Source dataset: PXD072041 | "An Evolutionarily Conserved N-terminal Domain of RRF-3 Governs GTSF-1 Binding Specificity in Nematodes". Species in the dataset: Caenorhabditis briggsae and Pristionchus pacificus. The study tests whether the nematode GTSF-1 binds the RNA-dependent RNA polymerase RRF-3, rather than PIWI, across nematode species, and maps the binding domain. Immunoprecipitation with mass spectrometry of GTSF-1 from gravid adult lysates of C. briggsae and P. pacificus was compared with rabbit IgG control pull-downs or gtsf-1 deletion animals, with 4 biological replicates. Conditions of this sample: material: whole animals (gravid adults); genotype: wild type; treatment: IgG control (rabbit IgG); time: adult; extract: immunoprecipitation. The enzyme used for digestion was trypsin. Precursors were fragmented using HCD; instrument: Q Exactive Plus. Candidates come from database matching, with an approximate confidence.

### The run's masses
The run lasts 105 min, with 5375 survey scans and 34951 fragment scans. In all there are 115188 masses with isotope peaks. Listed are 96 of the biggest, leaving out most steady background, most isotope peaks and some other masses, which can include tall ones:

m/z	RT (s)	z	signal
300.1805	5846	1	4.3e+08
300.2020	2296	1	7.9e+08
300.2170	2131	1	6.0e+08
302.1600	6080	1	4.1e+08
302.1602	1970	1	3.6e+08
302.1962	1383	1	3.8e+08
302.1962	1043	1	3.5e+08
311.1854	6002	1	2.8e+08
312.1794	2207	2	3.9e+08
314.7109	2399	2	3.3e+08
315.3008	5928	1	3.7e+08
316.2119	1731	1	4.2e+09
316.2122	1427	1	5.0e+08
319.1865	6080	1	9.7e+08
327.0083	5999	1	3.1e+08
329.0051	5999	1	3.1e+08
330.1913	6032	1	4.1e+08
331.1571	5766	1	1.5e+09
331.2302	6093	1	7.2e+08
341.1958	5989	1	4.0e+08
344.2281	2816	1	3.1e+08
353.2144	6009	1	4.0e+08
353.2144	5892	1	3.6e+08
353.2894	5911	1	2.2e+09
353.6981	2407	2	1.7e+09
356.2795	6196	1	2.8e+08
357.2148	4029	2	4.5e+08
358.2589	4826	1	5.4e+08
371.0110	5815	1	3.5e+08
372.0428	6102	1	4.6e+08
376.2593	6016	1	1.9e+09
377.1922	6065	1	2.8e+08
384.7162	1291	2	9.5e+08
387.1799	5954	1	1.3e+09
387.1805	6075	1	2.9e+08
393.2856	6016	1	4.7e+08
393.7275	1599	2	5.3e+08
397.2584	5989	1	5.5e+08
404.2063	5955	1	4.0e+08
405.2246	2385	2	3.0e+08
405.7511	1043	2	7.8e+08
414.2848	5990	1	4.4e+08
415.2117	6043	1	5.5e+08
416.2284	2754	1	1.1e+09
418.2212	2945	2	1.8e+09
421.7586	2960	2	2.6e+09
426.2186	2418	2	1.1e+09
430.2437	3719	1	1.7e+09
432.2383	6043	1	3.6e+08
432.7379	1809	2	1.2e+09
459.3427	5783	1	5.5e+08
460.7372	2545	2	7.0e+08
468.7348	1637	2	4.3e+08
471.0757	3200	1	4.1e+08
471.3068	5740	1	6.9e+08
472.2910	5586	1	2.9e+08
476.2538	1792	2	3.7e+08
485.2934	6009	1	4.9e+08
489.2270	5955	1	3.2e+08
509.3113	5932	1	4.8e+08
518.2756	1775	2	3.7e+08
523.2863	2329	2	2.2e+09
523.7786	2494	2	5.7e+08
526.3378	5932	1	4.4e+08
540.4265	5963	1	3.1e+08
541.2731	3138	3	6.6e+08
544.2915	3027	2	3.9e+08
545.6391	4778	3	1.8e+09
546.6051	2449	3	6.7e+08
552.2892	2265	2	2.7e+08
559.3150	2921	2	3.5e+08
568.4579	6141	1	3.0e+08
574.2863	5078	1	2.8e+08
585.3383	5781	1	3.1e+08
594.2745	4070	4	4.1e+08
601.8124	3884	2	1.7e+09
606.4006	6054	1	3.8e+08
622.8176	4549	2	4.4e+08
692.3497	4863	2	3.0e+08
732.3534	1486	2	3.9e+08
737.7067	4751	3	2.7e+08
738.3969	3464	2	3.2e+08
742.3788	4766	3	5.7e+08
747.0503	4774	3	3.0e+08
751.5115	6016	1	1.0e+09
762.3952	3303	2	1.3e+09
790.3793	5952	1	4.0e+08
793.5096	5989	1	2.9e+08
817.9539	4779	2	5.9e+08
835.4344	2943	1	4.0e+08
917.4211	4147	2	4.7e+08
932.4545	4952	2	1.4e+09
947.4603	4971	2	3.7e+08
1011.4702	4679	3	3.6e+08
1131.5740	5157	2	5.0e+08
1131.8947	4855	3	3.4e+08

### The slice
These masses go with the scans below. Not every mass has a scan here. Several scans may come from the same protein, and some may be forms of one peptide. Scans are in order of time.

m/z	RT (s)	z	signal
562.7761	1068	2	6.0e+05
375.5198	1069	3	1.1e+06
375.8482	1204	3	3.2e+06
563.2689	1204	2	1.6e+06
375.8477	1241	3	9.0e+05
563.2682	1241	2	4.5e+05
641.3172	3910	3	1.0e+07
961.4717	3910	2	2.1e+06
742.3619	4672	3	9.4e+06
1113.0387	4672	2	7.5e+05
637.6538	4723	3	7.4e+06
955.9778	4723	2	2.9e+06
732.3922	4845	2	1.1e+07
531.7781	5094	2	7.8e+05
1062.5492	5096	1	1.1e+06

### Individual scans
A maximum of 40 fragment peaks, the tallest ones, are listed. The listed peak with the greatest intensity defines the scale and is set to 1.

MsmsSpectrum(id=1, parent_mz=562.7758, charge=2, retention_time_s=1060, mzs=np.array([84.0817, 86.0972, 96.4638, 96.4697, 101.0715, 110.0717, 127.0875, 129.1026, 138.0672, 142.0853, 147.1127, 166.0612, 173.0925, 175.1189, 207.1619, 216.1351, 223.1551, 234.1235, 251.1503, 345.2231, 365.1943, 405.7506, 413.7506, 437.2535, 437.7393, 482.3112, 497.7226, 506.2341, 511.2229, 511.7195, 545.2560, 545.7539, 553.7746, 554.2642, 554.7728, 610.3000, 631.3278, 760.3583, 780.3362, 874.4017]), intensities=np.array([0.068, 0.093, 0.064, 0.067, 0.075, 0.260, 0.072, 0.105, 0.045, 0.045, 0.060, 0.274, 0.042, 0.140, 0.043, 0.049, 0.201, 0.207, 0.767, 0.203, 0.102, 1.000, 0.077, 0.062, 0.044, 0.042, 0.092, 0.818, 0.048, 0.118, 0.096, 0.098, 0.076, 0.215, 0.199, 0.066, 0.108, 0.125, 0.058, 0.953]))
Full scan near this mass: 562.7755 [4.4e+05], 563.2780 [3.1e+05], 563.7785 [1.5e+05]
Annotated peaks:
y1 +R: 175.1189
y3 +LG: 345.2231
y7: 760.3583
y8 +N: 874.4017
y9 2+ +H: 506.2341
b2 +LH: 251.1503
b3 +N: 365.1943
y9-NH3 2+: 497.7226
a2: 223.1551
p-H2O 2+: 553.7746
p-NH3 2+: 554.2642
immonium L/I: 86.0972
immonium H: 110.0717
Peptide candidates: {"LHNENGDLGR": "99%"}
Protein: Unc-54 (WBGene00117763, A0A2A6B7G8, Pristionchus pacificus)

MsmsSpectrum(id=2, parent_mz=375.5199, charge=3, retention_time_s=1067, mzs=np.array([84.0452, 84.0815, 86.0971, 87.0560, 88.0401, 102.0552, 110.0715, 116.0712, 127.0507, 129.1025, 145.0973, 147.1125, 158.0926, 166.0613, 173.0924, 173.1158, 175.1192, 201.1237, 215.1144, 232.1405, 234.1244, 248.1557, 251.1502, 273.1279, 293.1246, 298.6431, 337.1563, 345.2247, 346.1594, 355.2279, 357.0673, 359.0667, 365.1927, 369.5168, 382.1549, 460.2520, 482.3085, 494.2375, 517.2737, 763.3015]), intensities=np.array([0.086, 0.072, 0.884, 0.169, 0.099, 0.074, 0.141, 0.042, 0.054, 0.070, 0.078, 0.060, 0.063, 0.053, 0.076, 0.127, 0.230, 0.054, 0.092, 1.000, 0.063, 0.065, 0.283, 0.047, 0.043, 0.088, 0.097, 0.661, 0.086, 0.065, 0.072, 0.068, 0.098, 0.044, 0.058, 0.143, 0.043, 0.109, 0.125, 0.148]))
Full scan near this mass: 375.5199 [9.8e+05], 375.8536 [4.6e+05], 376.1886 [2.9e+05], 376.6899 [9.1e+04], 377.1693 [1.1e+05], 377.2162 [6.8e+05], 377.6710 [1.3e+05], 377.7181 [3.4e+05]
Same neutral mass as scan 1, in a different charge state and at about the same time. Recurring here: scan 1's b2, b3, y1 and y3.
Annotated peaks:
y1 +R: 175.1192
y2 +G: 232.1405
y3 +L: 345.2247
y3 2+: 173.1158
y4 +D: 460.2520
y5 +G: 517.2737
b2 +LH: 251.1502
b3 +N: 365.1927
b4 +E: 494.2375
y1-NH3: 158.0926
y2-NH3: 215.1144
b7-NH3: 763.3015
b7-NH3 2+: 382.1549
p-H2O 3+: 369.5168
immonium E-H2O: 84.0452
immonium L/I: 86.0971
immonium N: 87.0560
immonium D: 88.0401
immonium E: 102.0552
immonium H: 110.0715
Peptide candidates: {"LHNENGDLGR": "99%"}
Protein: Unc-54 (WBGene00117763, A0A2A6B7G8, Pristionchus pacificus)

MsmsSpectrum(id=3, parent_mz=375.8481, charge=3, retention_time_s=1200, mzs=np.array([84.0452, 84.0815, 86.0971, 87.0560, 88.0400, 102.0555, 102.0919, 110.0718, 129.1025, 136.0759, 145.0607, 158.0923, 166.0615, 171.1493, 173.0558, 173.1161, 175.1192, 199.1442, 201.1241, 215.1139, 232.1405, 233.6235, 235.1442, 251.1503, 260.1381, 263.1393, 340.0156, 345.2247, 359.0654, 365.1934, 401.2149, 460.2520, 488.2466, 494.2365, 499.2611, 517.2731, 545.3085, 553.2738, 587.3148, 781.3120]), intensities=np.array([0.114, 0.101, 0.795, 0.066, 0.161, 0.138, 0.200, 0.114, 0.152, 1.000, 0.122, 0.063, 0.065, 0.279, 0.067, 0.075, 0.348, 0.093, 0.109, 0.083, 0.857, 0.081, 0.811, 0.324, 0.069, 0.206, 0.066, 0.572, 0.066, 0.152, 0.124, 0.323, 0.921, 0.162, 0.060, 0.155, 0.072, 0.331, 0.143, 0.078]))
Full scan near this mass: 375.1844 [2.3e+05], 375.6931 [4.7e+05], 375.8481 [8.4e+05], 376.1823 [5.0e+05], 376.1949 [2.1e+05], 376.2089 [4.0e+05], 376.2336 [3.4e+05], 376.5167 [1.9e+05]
Relative to scan 2, this peptide measures about 0.98 Da heavier. Shared peaks include that scan's b3, b4, y1, y2, y3, y3 2+, y4 and y5.
Annotated peaks:
y1 +R: 175.1192
y2 +G: 232.1405
y3 +L: 345.2247
y3 2+: 173.1161
y4 +D: 460.2520
y5 +G: 517.2731
b2 +LH: 251.1503
b3 +N: 365.1934
b4 +E: 494.2365
b7 +N(deam)GD: 781.3120
y1-NH3: 158.0923
y2-NH3: 215.1139
y5-H2O: 499.2611
internal N(deam)G-CO: 145.0607
internal N(deam)G: 173.0558
immonium E-H2O: 84.0452
immonium L/I: 86.0971
immonium N: 87.0560
immonium D: 88.0400
immonium E: 102.0555
immonium H: 110.0718
Peptide candidates: {"LHNEN(deam)GDLGR": "98%"}
Protein: Unc-54 (WBGene00117763, A0A2A6B7G8, Pristionchus pacificus)

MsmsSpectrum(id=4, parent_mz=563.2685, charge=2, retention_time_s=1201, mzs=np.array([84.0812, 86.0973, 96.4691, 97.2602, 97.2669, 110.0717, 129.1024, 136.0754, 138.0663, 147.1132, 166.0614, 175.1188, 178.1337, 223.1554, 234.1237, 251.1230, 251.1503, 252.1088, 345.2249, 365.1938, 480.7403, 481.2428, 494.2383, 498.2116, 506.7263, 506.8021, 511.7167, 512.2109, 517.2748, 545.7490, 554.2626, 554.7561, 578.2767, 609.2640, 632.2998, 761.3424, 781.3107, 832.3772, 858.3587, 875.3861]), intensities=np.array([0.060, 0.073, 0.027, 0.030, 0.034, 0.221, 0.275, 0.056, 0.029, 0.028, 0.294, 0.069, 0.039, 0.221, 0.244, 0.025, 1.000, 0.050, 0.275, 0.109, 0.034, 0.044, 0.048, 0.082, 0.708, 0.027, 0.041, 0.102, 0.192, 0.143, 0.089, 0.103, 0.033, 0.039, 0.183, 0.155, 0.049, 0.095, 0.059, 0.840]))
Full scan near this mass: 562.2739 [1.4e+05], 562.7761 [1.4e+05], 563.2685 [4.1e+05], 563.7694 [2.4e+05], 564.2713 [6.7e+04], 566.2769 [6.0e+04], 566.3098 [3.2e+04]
Same neutral mass as scan 3, at another charge and at about the same time. The peaks in common include scan 3's b2, b3, b4, b7, y1, y3 and y5.
Annotated peaks:
y1 +R: 175.1188
y3 +LG: 345.2249
y5 +GD: 517.2748
y6 +N(deam): 632.2998
y7 +E: 761.3424
y8 +N: 875.3861
y9 2+ +H: 506.7263
b2 +LH: 251.1503
b3 +N: 365.1938
b4 +E: 494.2383
b5 +N(deam): 609.2640
b7 +GD: 781.3107
y8-NH3: 858.3587
y9-NH3 2+: 498.2116
a2: 223.1554
p-H2O 2+: 554.2626
p-NH3 2+: 554.7561
internal HN: 252.1088
immonium L/I: 86.0973
immonium H: 110.0717
Peptide candidates: {"LHNEN(deam)GDLGR": "99%"}
Protein: Unc-54 (WBGene00117763, A0A2A6B7G8, Pristionchus pacificus)

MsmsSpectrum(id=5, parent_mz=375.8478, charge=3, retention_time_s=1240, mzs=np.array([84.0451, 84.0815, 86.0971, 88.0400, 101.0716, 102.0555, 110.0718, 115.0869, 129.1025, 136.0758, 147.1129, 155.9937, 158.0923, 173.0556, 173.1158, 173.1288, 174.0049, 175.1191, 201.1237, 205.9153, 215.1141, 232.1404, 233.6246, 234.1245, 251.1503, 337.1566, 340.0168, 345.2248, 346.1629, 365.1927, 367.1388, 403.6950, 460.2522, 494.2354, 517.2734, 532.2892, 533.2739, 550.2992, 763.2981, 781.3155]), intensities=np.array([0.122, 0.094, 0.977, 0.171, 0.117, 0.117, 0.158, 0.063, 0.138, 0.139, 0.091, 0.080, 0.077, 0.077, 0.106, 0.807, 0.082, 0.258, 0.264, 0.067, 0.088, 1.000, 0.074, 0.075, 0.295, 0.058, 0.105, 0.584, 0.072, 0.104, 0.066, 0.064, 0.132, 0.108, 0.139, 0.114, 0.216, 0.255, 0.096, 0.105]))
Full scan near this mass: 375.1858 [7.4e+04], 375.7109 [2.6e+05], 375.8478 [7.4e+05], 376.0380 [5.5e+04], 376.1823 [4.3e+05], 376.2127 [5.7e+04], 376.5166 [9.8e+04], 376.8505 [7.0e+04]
Same neutral mass as scan 4, at another charge. Recurring here: scan 4's b2, b3, b4, b7, y1, y3 and y5.
Annotated peaks:
y1 +R: 175.1191
y2 +G: 232.1404
y3 +L: 345.2248
y3 2+: 173.1158
y4 +D: 460.2522
y5 +G: 517.2734
b2 +LH: 251.1503
b3 +N: 365.1927
b4 +E: 494.2354
b7 +N(deam)GD: 781.3155
y1-NH3: 158.0923
y2-NH3: 215.1141
b7-H2O: 763.2981
internal N(deam)G: 173.0556
immonium E-H2O: 84.0451
immonium L/I: 86.0971
immonium D: 88.0400
immonium E: 102.0555
immonium H: 110.0718
Peptide candidates: {"LHNEN(deam)GDLGR": "98%"}
Protein: Unc-54 (WBGene00117763, A0A2A6B7G8, Pristionchus pacificus)

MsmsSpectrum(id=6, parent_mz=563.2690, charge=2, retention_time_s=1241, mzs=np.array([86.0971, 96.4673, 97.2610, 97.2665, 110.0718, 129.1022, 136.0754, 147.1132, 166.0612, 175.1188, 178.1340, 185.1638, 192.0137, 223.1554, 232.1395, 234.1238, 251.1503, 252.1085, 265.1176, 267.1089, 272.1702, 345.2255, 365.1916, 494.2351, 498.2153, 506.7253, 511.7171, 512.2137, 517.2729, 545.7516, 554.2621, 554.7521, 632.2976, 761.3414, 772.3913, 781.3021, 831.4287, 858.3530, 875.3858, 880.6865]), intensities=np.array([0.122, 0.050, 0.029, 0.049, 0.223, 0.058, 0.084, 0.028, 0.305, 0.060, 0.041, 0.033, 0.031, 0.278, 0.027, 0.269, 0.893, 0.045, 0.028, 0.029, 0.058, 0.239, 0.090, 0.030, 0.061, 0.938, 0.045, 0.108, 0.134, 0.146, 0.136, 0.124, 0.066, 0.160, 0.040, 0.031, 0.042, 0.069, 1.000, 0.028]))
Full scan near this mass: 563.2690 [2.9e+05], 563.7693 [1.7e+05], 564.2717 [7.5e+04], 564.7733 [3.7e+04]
The same neutral mass as scan 3, in a different charge state. The peaks in common include that scan's b2, b3, b4, b7, y1, y2, y3 and y5.
Annotated peaks:
y1 +R: 175.1188
y2 +G: 232.1395
y3 +L: 345.2255
y5 +GD: 517.2729
y6 +N(deam): 632.2976
y7 +E: 761.3414
y8 +N: 875.3858
y9 2+ +H: 506.7253
b2 +LH: 251.1503
b3 +N: 365.1916
b4 +E: 494.2351
b7 +N(deam)GD: 781.3021
y8-NH3: 858.3530
y9-NH3 2+: 498.2153
a2: 223.1554
p-H2O 2+: 554.2621
p-NH3 2+: 554.7521
internal HN: 252.1085
immonium L/I: 86.0971
immonium H: 110.0718
Peptide candidates: {"LHNEN(deam)GDLGR": "99%"}
Protein: Unc-54 (WBGene00117763, A0A2A6B7G8, Pristionchus pacificus)

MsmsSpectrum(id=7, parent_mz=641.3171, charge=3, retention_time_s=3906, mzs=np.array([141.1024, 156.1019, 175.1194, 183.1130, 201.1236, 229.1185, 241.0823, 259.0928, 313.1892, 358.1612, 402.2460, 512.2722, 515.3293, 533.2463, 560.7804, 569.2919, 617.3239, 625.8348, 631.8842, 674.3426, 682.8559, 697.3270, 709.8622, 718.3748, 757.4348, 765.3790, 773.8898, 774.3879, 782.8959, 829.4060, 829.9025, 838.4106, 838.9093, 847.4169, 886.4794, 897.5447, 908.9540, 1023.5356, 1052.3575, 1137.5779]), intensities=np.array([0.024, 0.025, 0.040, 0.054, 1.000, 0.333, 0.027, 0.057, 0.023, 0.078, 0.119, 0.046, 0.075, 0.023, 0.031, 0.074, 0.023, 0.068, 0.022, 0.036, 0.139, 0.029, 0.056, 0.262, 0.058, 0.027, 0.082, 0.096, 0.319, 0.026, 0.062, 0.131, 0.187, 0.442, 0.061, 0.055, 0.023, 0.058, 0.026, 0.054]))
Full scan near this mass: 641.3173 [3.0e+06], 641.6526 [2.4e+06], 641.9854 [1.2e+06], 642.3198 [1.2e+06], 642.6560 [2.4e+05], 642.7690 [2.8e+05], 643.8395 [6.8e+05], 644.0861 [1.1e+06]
Annotated peaks:
y1 +R: 175.1194
y4 +GGL: 402.2460
y5 +L: 515.3293
y7 +NQ: 757.4348
y8 +E: 886.4794
y9 +H: 1023.5356
y9 2+: 512.2722
y10 +N: 1137.5779
y10 2+: 569.2919
y11 2+ +L: 625.8348
y12 2+ +N: 682.8559
y13 2+ +A: 718.3748
y14 2+ +E: 782.8959
y15 2+ +E: 847.4169
b2 +DL: 229.1185
b3 +E: 358.1612
y10-NH3 2+: 560.7804
y11-NH3 2+: 617.3239
y12-NH3 2+: 674.3426
y13-NH3 2+: 709.8622
y14-H2O 2+: 773.8898
y14-NH3 2+: 774.3879
y15-H2O 2+: 838.4106
y15-NH3 2+: 838.9093
a2: 201.1236
internal EE-H2O: 241.0823
internal EE: 259.0928
Peptide candidates: {"DLEEANLNHENQLGGLR": "99%"}
Protein: Unc-54 (WBGene00117763, A0A2A6B7G8, Pristionchus pacificus)

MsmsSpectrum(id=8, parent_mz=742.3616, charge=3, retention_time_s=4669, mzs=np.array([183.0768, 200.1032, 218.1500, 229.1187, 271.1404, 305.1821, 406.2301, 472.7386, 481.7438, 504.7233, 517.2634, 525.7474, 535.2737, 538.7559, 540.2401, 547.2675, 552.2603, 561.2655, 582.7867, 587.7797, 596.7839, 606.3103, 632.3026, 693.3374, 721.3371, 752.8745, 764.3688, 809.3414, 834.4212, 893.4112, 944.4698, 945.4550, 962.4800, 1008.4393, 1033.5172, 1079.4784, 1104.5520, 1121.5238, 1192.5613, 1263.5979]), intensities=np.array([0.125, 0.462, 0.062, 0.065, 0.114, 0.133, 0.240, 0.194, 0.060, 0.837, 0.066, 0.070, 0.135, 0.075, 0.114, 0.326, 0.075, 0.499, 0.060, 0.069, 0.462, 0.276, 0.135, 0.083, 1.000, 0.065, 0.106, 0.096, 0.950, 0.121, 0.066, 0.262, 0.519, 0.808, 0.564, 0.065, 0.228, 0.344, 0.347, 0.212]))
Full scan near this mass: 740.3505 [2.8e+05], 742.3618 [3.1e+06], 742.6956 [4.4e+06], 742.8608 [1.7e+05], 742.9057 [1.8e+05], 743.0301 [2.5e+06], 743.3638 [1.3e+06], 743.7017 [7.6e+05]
Annotated peaks:
y2 +AK: 218.1500
y3 +S: 305.1821
y4 +T: 406.2301
y5 +E: 535.2737
y6 +A: 606.3103
y7 +D: 721.3371
y8 +L: 834.4212
y9 +Q: 962.4800
y9 2+: 481.7438
y10 +A: 1033.5172
y10 2+: 517.2634
y11 +A: 1104.5520
b2 +AQ: 200.1032
b6: 693.3374
b7 +A: 764.3688
b8 +E: 893.4112
b9 +D: 1008.4393
b9 2+: 504.7233
b10 +L: 1121.5238
b10 2+: 561.2655
b11 +A: 1192.5613
b11 2+: 596.7839
b12 +A: 1263.5979
b12 2+: 632.3026
b14 2+ +QL: 752.8745
y9-H2O: 944.4698
y9-NH3: 945.4550
y9-H2O 2+: 472.7386
b2-NH3: 183.0768
b5-NH3: 547.2675
b10-H2O 2+: 552.2603
b11-H2O 2+: 587.7797
internal DL: 229.1187
internal AAQ: 271.1404
Peptide candidates: {"AQVQHEAEDLAAQLDAETSAK": "99%"}
Protein: Unc-54 (WBGene00117763, A0A2A6B7G8, Pristionchus pacificus)

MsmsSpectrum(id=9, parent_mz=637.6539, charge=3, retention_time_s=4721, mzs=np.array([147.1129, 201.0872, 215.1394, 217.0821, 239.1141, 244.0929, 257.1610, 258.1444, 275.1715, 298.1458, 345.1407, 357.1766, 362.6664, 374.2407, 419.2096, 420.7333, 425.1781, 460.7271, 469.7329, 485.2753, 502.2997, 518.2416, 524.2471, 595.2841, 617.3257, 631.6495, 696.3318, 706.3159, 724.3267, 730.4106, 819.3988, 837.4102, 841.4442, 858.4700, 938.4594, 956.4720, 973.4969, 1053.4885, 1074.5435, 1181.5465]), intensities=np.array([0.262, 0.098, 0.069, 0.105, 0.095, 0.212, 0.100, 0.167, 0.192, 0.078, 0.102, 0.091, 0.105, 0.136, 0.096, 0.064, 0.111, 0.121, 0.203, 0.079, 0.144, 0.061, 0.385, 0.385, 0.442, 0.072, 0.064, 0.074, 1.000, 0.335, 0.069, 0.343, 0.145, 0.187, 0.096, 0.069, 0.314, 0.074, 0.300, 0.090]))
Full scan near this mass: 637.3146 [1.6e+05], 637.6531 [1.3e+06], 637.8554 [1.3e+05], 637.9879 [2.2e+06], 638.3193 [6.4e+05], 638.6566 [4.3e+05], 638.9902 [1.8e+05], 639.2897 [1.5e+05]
Annotated peaks:
y1 +K: 147.1129
y2 +Q: 275.1715
y3 +V: 374.2407
y4 +Q: 502.2997
y5 +D: 617.3257
y6 +L: 730.4106
y7 +Q: 858.4700
y8 +D: 973.4969
y9 +T: 1074.5435
b2 +HT: 239.1141
b4 +DA: 425.1781
b5 +V: 524.2471
b6 +A: 595.2841
b6 2+: 298.1458
b7 +E: 724.3267
b7 2+: 362.6664
b8 +L: 837.4102
b8 2+: 419.2096
b9 +T: 938.4594
b9 2+: 469.7329
b10 +D: 1053.4885
b11 +Q: 1181.5465
y2-H2O: 257.1610
y2-NH3: 258.1444
y4-NH3: 485.2753
y7-NH3: 841.4442
y7-H2O 2+: 420.7333
y8-NH3: 956.4720
b7-H2O: 706.3159
b8-H2O: 819.3988
b9-H2O 2+: 460.7271
b10-H2O 2+: 518.2416
b13-H2O 2+: 696.3318
p-H2O 3+: 631.6495
internal AE: 201.0872
internal LT: 215.1394
internal TD: 217.0821
internal DQ: 244.0929
internal TDQ: 345.1407
internal DQL: 357.1766
Peptide candidates: {"HTDAVAELTDQLDQVQK": "99%"}
Protein: Unc-54 (WBGene00117763, A0A2A6B7G8, Pristionchus pacificus)

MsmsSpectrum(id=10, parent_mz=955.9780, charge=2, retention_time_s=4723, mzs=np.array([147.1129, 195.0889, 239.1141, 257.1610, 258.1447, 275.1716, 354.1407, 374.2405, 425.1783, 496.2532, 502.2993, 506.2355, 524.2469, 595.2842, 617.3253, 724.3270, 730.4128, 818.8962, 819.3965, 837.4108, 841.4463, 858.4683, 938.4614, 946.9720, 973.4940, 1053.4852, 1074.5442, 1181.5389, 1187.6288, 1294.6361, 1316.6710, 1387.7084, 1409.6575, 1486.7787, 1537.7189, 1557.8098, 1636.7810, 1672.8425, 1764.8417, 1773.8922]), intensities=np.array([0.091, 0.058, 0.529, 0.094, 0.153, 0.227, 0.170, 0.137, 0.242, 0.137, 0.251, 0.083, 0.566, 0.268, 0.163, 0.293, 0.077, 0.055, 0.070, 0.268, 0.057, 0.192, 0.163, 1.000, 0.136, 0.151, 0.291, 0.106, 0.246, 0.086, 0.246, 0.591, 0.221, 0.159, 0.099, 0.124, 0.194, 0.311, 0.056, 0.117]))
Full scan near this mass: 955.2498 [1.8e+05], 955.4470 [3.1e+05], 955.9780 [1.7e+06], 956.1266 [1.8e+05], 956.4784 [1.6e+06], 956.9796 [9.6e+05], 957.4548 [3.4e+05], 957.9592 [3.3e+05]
Same neutral mass as scan 9, in a different charge state and at about the same time. Recurring here: scan 9's y2, y3, y4, y5, y6, y7, y8 and y9.
Annotated peaks:
y1 +K: 147.1129
y2 +Q: 275.1716
y3 +V: 374.2405
y4 +Q: 502.2993
y5 +D: 617.3253
y6 +L: 730.4128
y7 +Q: 858.4683
y8 +D: 973.4940
y9 +T: 1074.5442
y10 +L: 1187.6288
y11 +E: 1316.6710
y12 +A: 1387.7084
y13 +V: 1486.7787
y14 +A: 1557.8098
y15 +D: 1672.8425
y16 +T: 1773.8922
b2 +HT: 239.1141
b3 +D: 354.1407
b4 +A: 425.1783
b5 +V: 524.2469
b6 +A: 595.2842
b7 +E: 724.3270
b8 +L: 837.4108
b9 +T: 938.4614
b10 +D: 1053.4852
b11 +Q: 1181.5389
b12 +L: 1294.6361
b13 +D: 1409.6575
b14 +Q: 1537.7189
b15 +V: 1636.7810
b15 2+: 818.8962
b16 +Q: 1764.8417
y2-H2O: 257.1610
y2-NH3: 258.1447
y7-NH3: 841.4463
b5-H2O: 506.2355
b8-H2O: 819.3965
a5: 496.2532
p-H2O 2+: 946.9720
Peptide candidates: {"HTDAVAELTDQLDQVQK": "99%"}
Protein: Unc-54 (WBGene00117763, A0A2A6B7G8, Pristionchus pacificus)

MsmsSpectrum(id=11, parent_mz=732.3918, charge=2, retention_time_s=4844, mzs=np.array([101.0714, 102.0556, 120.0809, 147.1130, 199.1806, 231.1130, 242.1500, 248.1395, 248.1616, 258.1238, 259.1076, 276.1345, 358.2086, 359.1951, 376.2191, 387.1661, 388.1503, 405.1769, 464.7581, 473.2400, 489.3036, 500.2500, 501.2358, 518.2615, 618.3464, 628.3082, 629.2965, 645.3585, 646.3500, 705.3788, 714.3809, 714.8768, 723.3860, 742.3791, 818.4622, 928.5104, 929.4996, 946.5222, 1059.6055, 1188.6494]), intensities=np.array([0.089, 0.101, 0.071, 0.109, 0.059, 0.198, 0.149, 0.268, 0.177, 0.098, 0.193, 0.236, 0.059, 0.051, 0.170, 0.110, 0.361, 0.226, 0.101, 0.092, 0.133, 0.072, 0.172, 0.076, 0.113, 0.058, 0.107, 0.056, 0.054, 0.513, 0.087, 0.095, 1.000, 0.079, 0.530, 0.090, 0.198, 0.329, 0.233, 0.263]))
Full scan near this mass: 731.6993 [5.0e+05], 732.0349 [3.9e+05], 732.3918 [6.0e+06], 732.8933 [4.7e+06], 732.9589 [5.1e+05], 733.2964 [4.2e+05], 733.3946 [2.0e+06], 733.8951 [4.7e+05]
Annotated peaks:
y1 +K: 147.1130
y2 +T: 248.1616
y3 +Q: 376.2191
y4 +I: 489.3036
y5 +E: 618.3464
y6 +S: 705.3788
y7 +L: 818.4622
y8 +Q: 946.5222
y9 +L: 1059.6055
y10 +E: 1188.6494
b2 +QF: 276.1345
b3 +E: 405.1769
b4 +L: 518.2615
y3-H2O: 358.2086
y3-NH3: 359.1951
y8-H2O: 928.5104
y8-NH3: 929.4996
y8-H2O 2+: 464.7581
b2-H2O: 258.1238
b2-NH3: 259.1076
b3-H2O: 387.1661
b3-NH3: 388.1503
b4-H2O: 500.2500
b4-NH3: 501.2358
b5-H2O: 628.3082
b5-NH3: 629.2965
b6-NH3: 742.3791
a1: 101.0714
a2: 248.1395
p-H2O 2+: 723.3860
internal LQ: 242.1500
immonium E: 102.0556
immonium F: 120.0809
Peptide candidates: {"QFELQLSEIQTK": "99%"}
Protein: Unc-54 (WBGene00117763, A0A2A6B7G8, Pristionchus pacificus)

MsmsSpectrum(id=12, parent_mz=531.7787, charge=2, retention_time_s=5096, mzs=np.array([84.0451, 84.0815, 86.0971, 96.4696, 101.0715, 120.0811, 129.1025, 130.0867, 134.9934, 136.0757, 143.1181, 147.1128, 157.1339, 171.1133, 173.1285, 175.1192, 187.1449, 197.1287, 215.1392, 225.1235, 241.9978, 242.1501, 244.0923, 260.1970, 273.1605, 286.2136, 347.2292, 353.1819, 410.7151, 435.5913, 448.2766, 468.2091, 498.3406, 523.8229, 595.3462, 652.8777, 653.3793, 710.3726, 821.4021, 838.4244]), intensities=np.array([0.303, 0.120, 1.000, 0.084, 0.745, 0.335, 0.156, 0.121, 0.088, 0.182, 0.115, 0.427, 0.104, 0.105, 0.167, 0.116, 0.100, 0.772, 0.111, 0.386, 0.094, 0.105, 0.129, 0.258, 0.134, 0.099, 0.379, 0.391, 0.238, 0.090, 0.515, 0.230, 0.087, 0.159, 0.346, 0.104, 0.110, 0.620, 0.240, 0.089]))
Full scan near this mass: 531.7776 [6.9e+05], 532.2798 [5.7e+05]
Annotated peaks:
y1 +K: 147.1128
y2 +L: 260.1970
y3 +S: 347.2292
y4 +T: 448.2766
y5 +F: 595.3462
y6 +D: 710.3726
y7 +Q: 838.4244
b2 +(pyro)-QL: 225.1235
b3 +Q: 353.1819
b4 +D: 468.2091
y1-H2O: 129.1025
y1-NH3: 130.0867
y7-NH3: 821.4021
y7-H2O 2+: 410.7151
a1: 84.0451
a2: 197.1287
internal LQ: 242.1501
internal QD: 244.0923
immonium K-NH3: 84.0815
immonium L/I: 86.0971
immonium Q: 101.0715
immonium F: 120.0811
Peptide candidates: {"(pyro)-QLQDFTSLK": "99%"}
Protein: Unc-54 (WBGene00117763, A0A2A6B7G8, Pristionchus pacificus)

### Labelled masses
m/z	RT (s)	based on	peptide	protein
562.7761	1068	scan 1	LHNENGDLGR	Unc-54 (A0A2A6B7G8)
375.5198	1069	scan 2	LHNENGDLGR	Unc-54 (A0A2A6B7G8)
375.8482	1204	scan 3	LHNEN(deam)GDLGR	Unc-54 (A0A2A6B7G8)
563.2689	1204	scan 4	LHNEN(deam)GDLGR	Unc-54 (A0A2A6B7G8)
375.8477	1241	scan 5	LHNEN(deam)GDLGR	Unc-54 (A0A2A6B7G8)
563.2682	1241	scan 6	LHNEN(deam)GDLGR	Unc-54 (A0A2A6B7G8)
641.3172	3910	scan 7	DLEEANLNHENQLGGLR	Unc-54 (A0A2A6B7G8)
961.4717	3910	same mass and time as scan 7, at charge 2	DLEEANLNHENQLGGLR	Unc-54 (A0A2A6B7G8)
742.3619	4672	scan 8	AQVQHEAEDLAAQLDAETSAK	Unc-54 (A0A2A6B7G8)
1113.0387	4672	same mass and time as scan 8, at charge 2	AQVQHEAEDLAAQLDAETSAK	Unc-54 (A0A2A6B7G8)
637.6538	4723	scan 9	HTDAVAELTDQLDQVQK	Unc-54 (A0A2A6B7G8)
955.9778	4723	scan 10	HTDAVAELTDQLDQVQK	Unc-54 (A0A2A6B7G8)
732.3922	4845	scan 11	QFELQLSEIQTK	Unc-54 (A0A2A6B7G8)
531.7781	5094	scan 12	(pyro)-QLQDFTSLK	Unc-54 (A0A2A6B7G8)
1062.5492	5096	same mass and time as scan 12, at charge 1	(pyro)-QLQDFTSLK	Unc-54 (A0A2A6B7G8)

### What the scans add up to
- Scans 1, 2, 3, 4, 5, 6, 7, 8, 9, 10, 11 and 12: 6 peptides of Unc-54 (WBGene00117763, A0A2A6B7G8, Pristionchus pacificus). These scans cover residues 1196-1212, 1215-1231, 1241-1261, 1270-1281, 1288-1296 and 1299-1308 of its 1973 residues.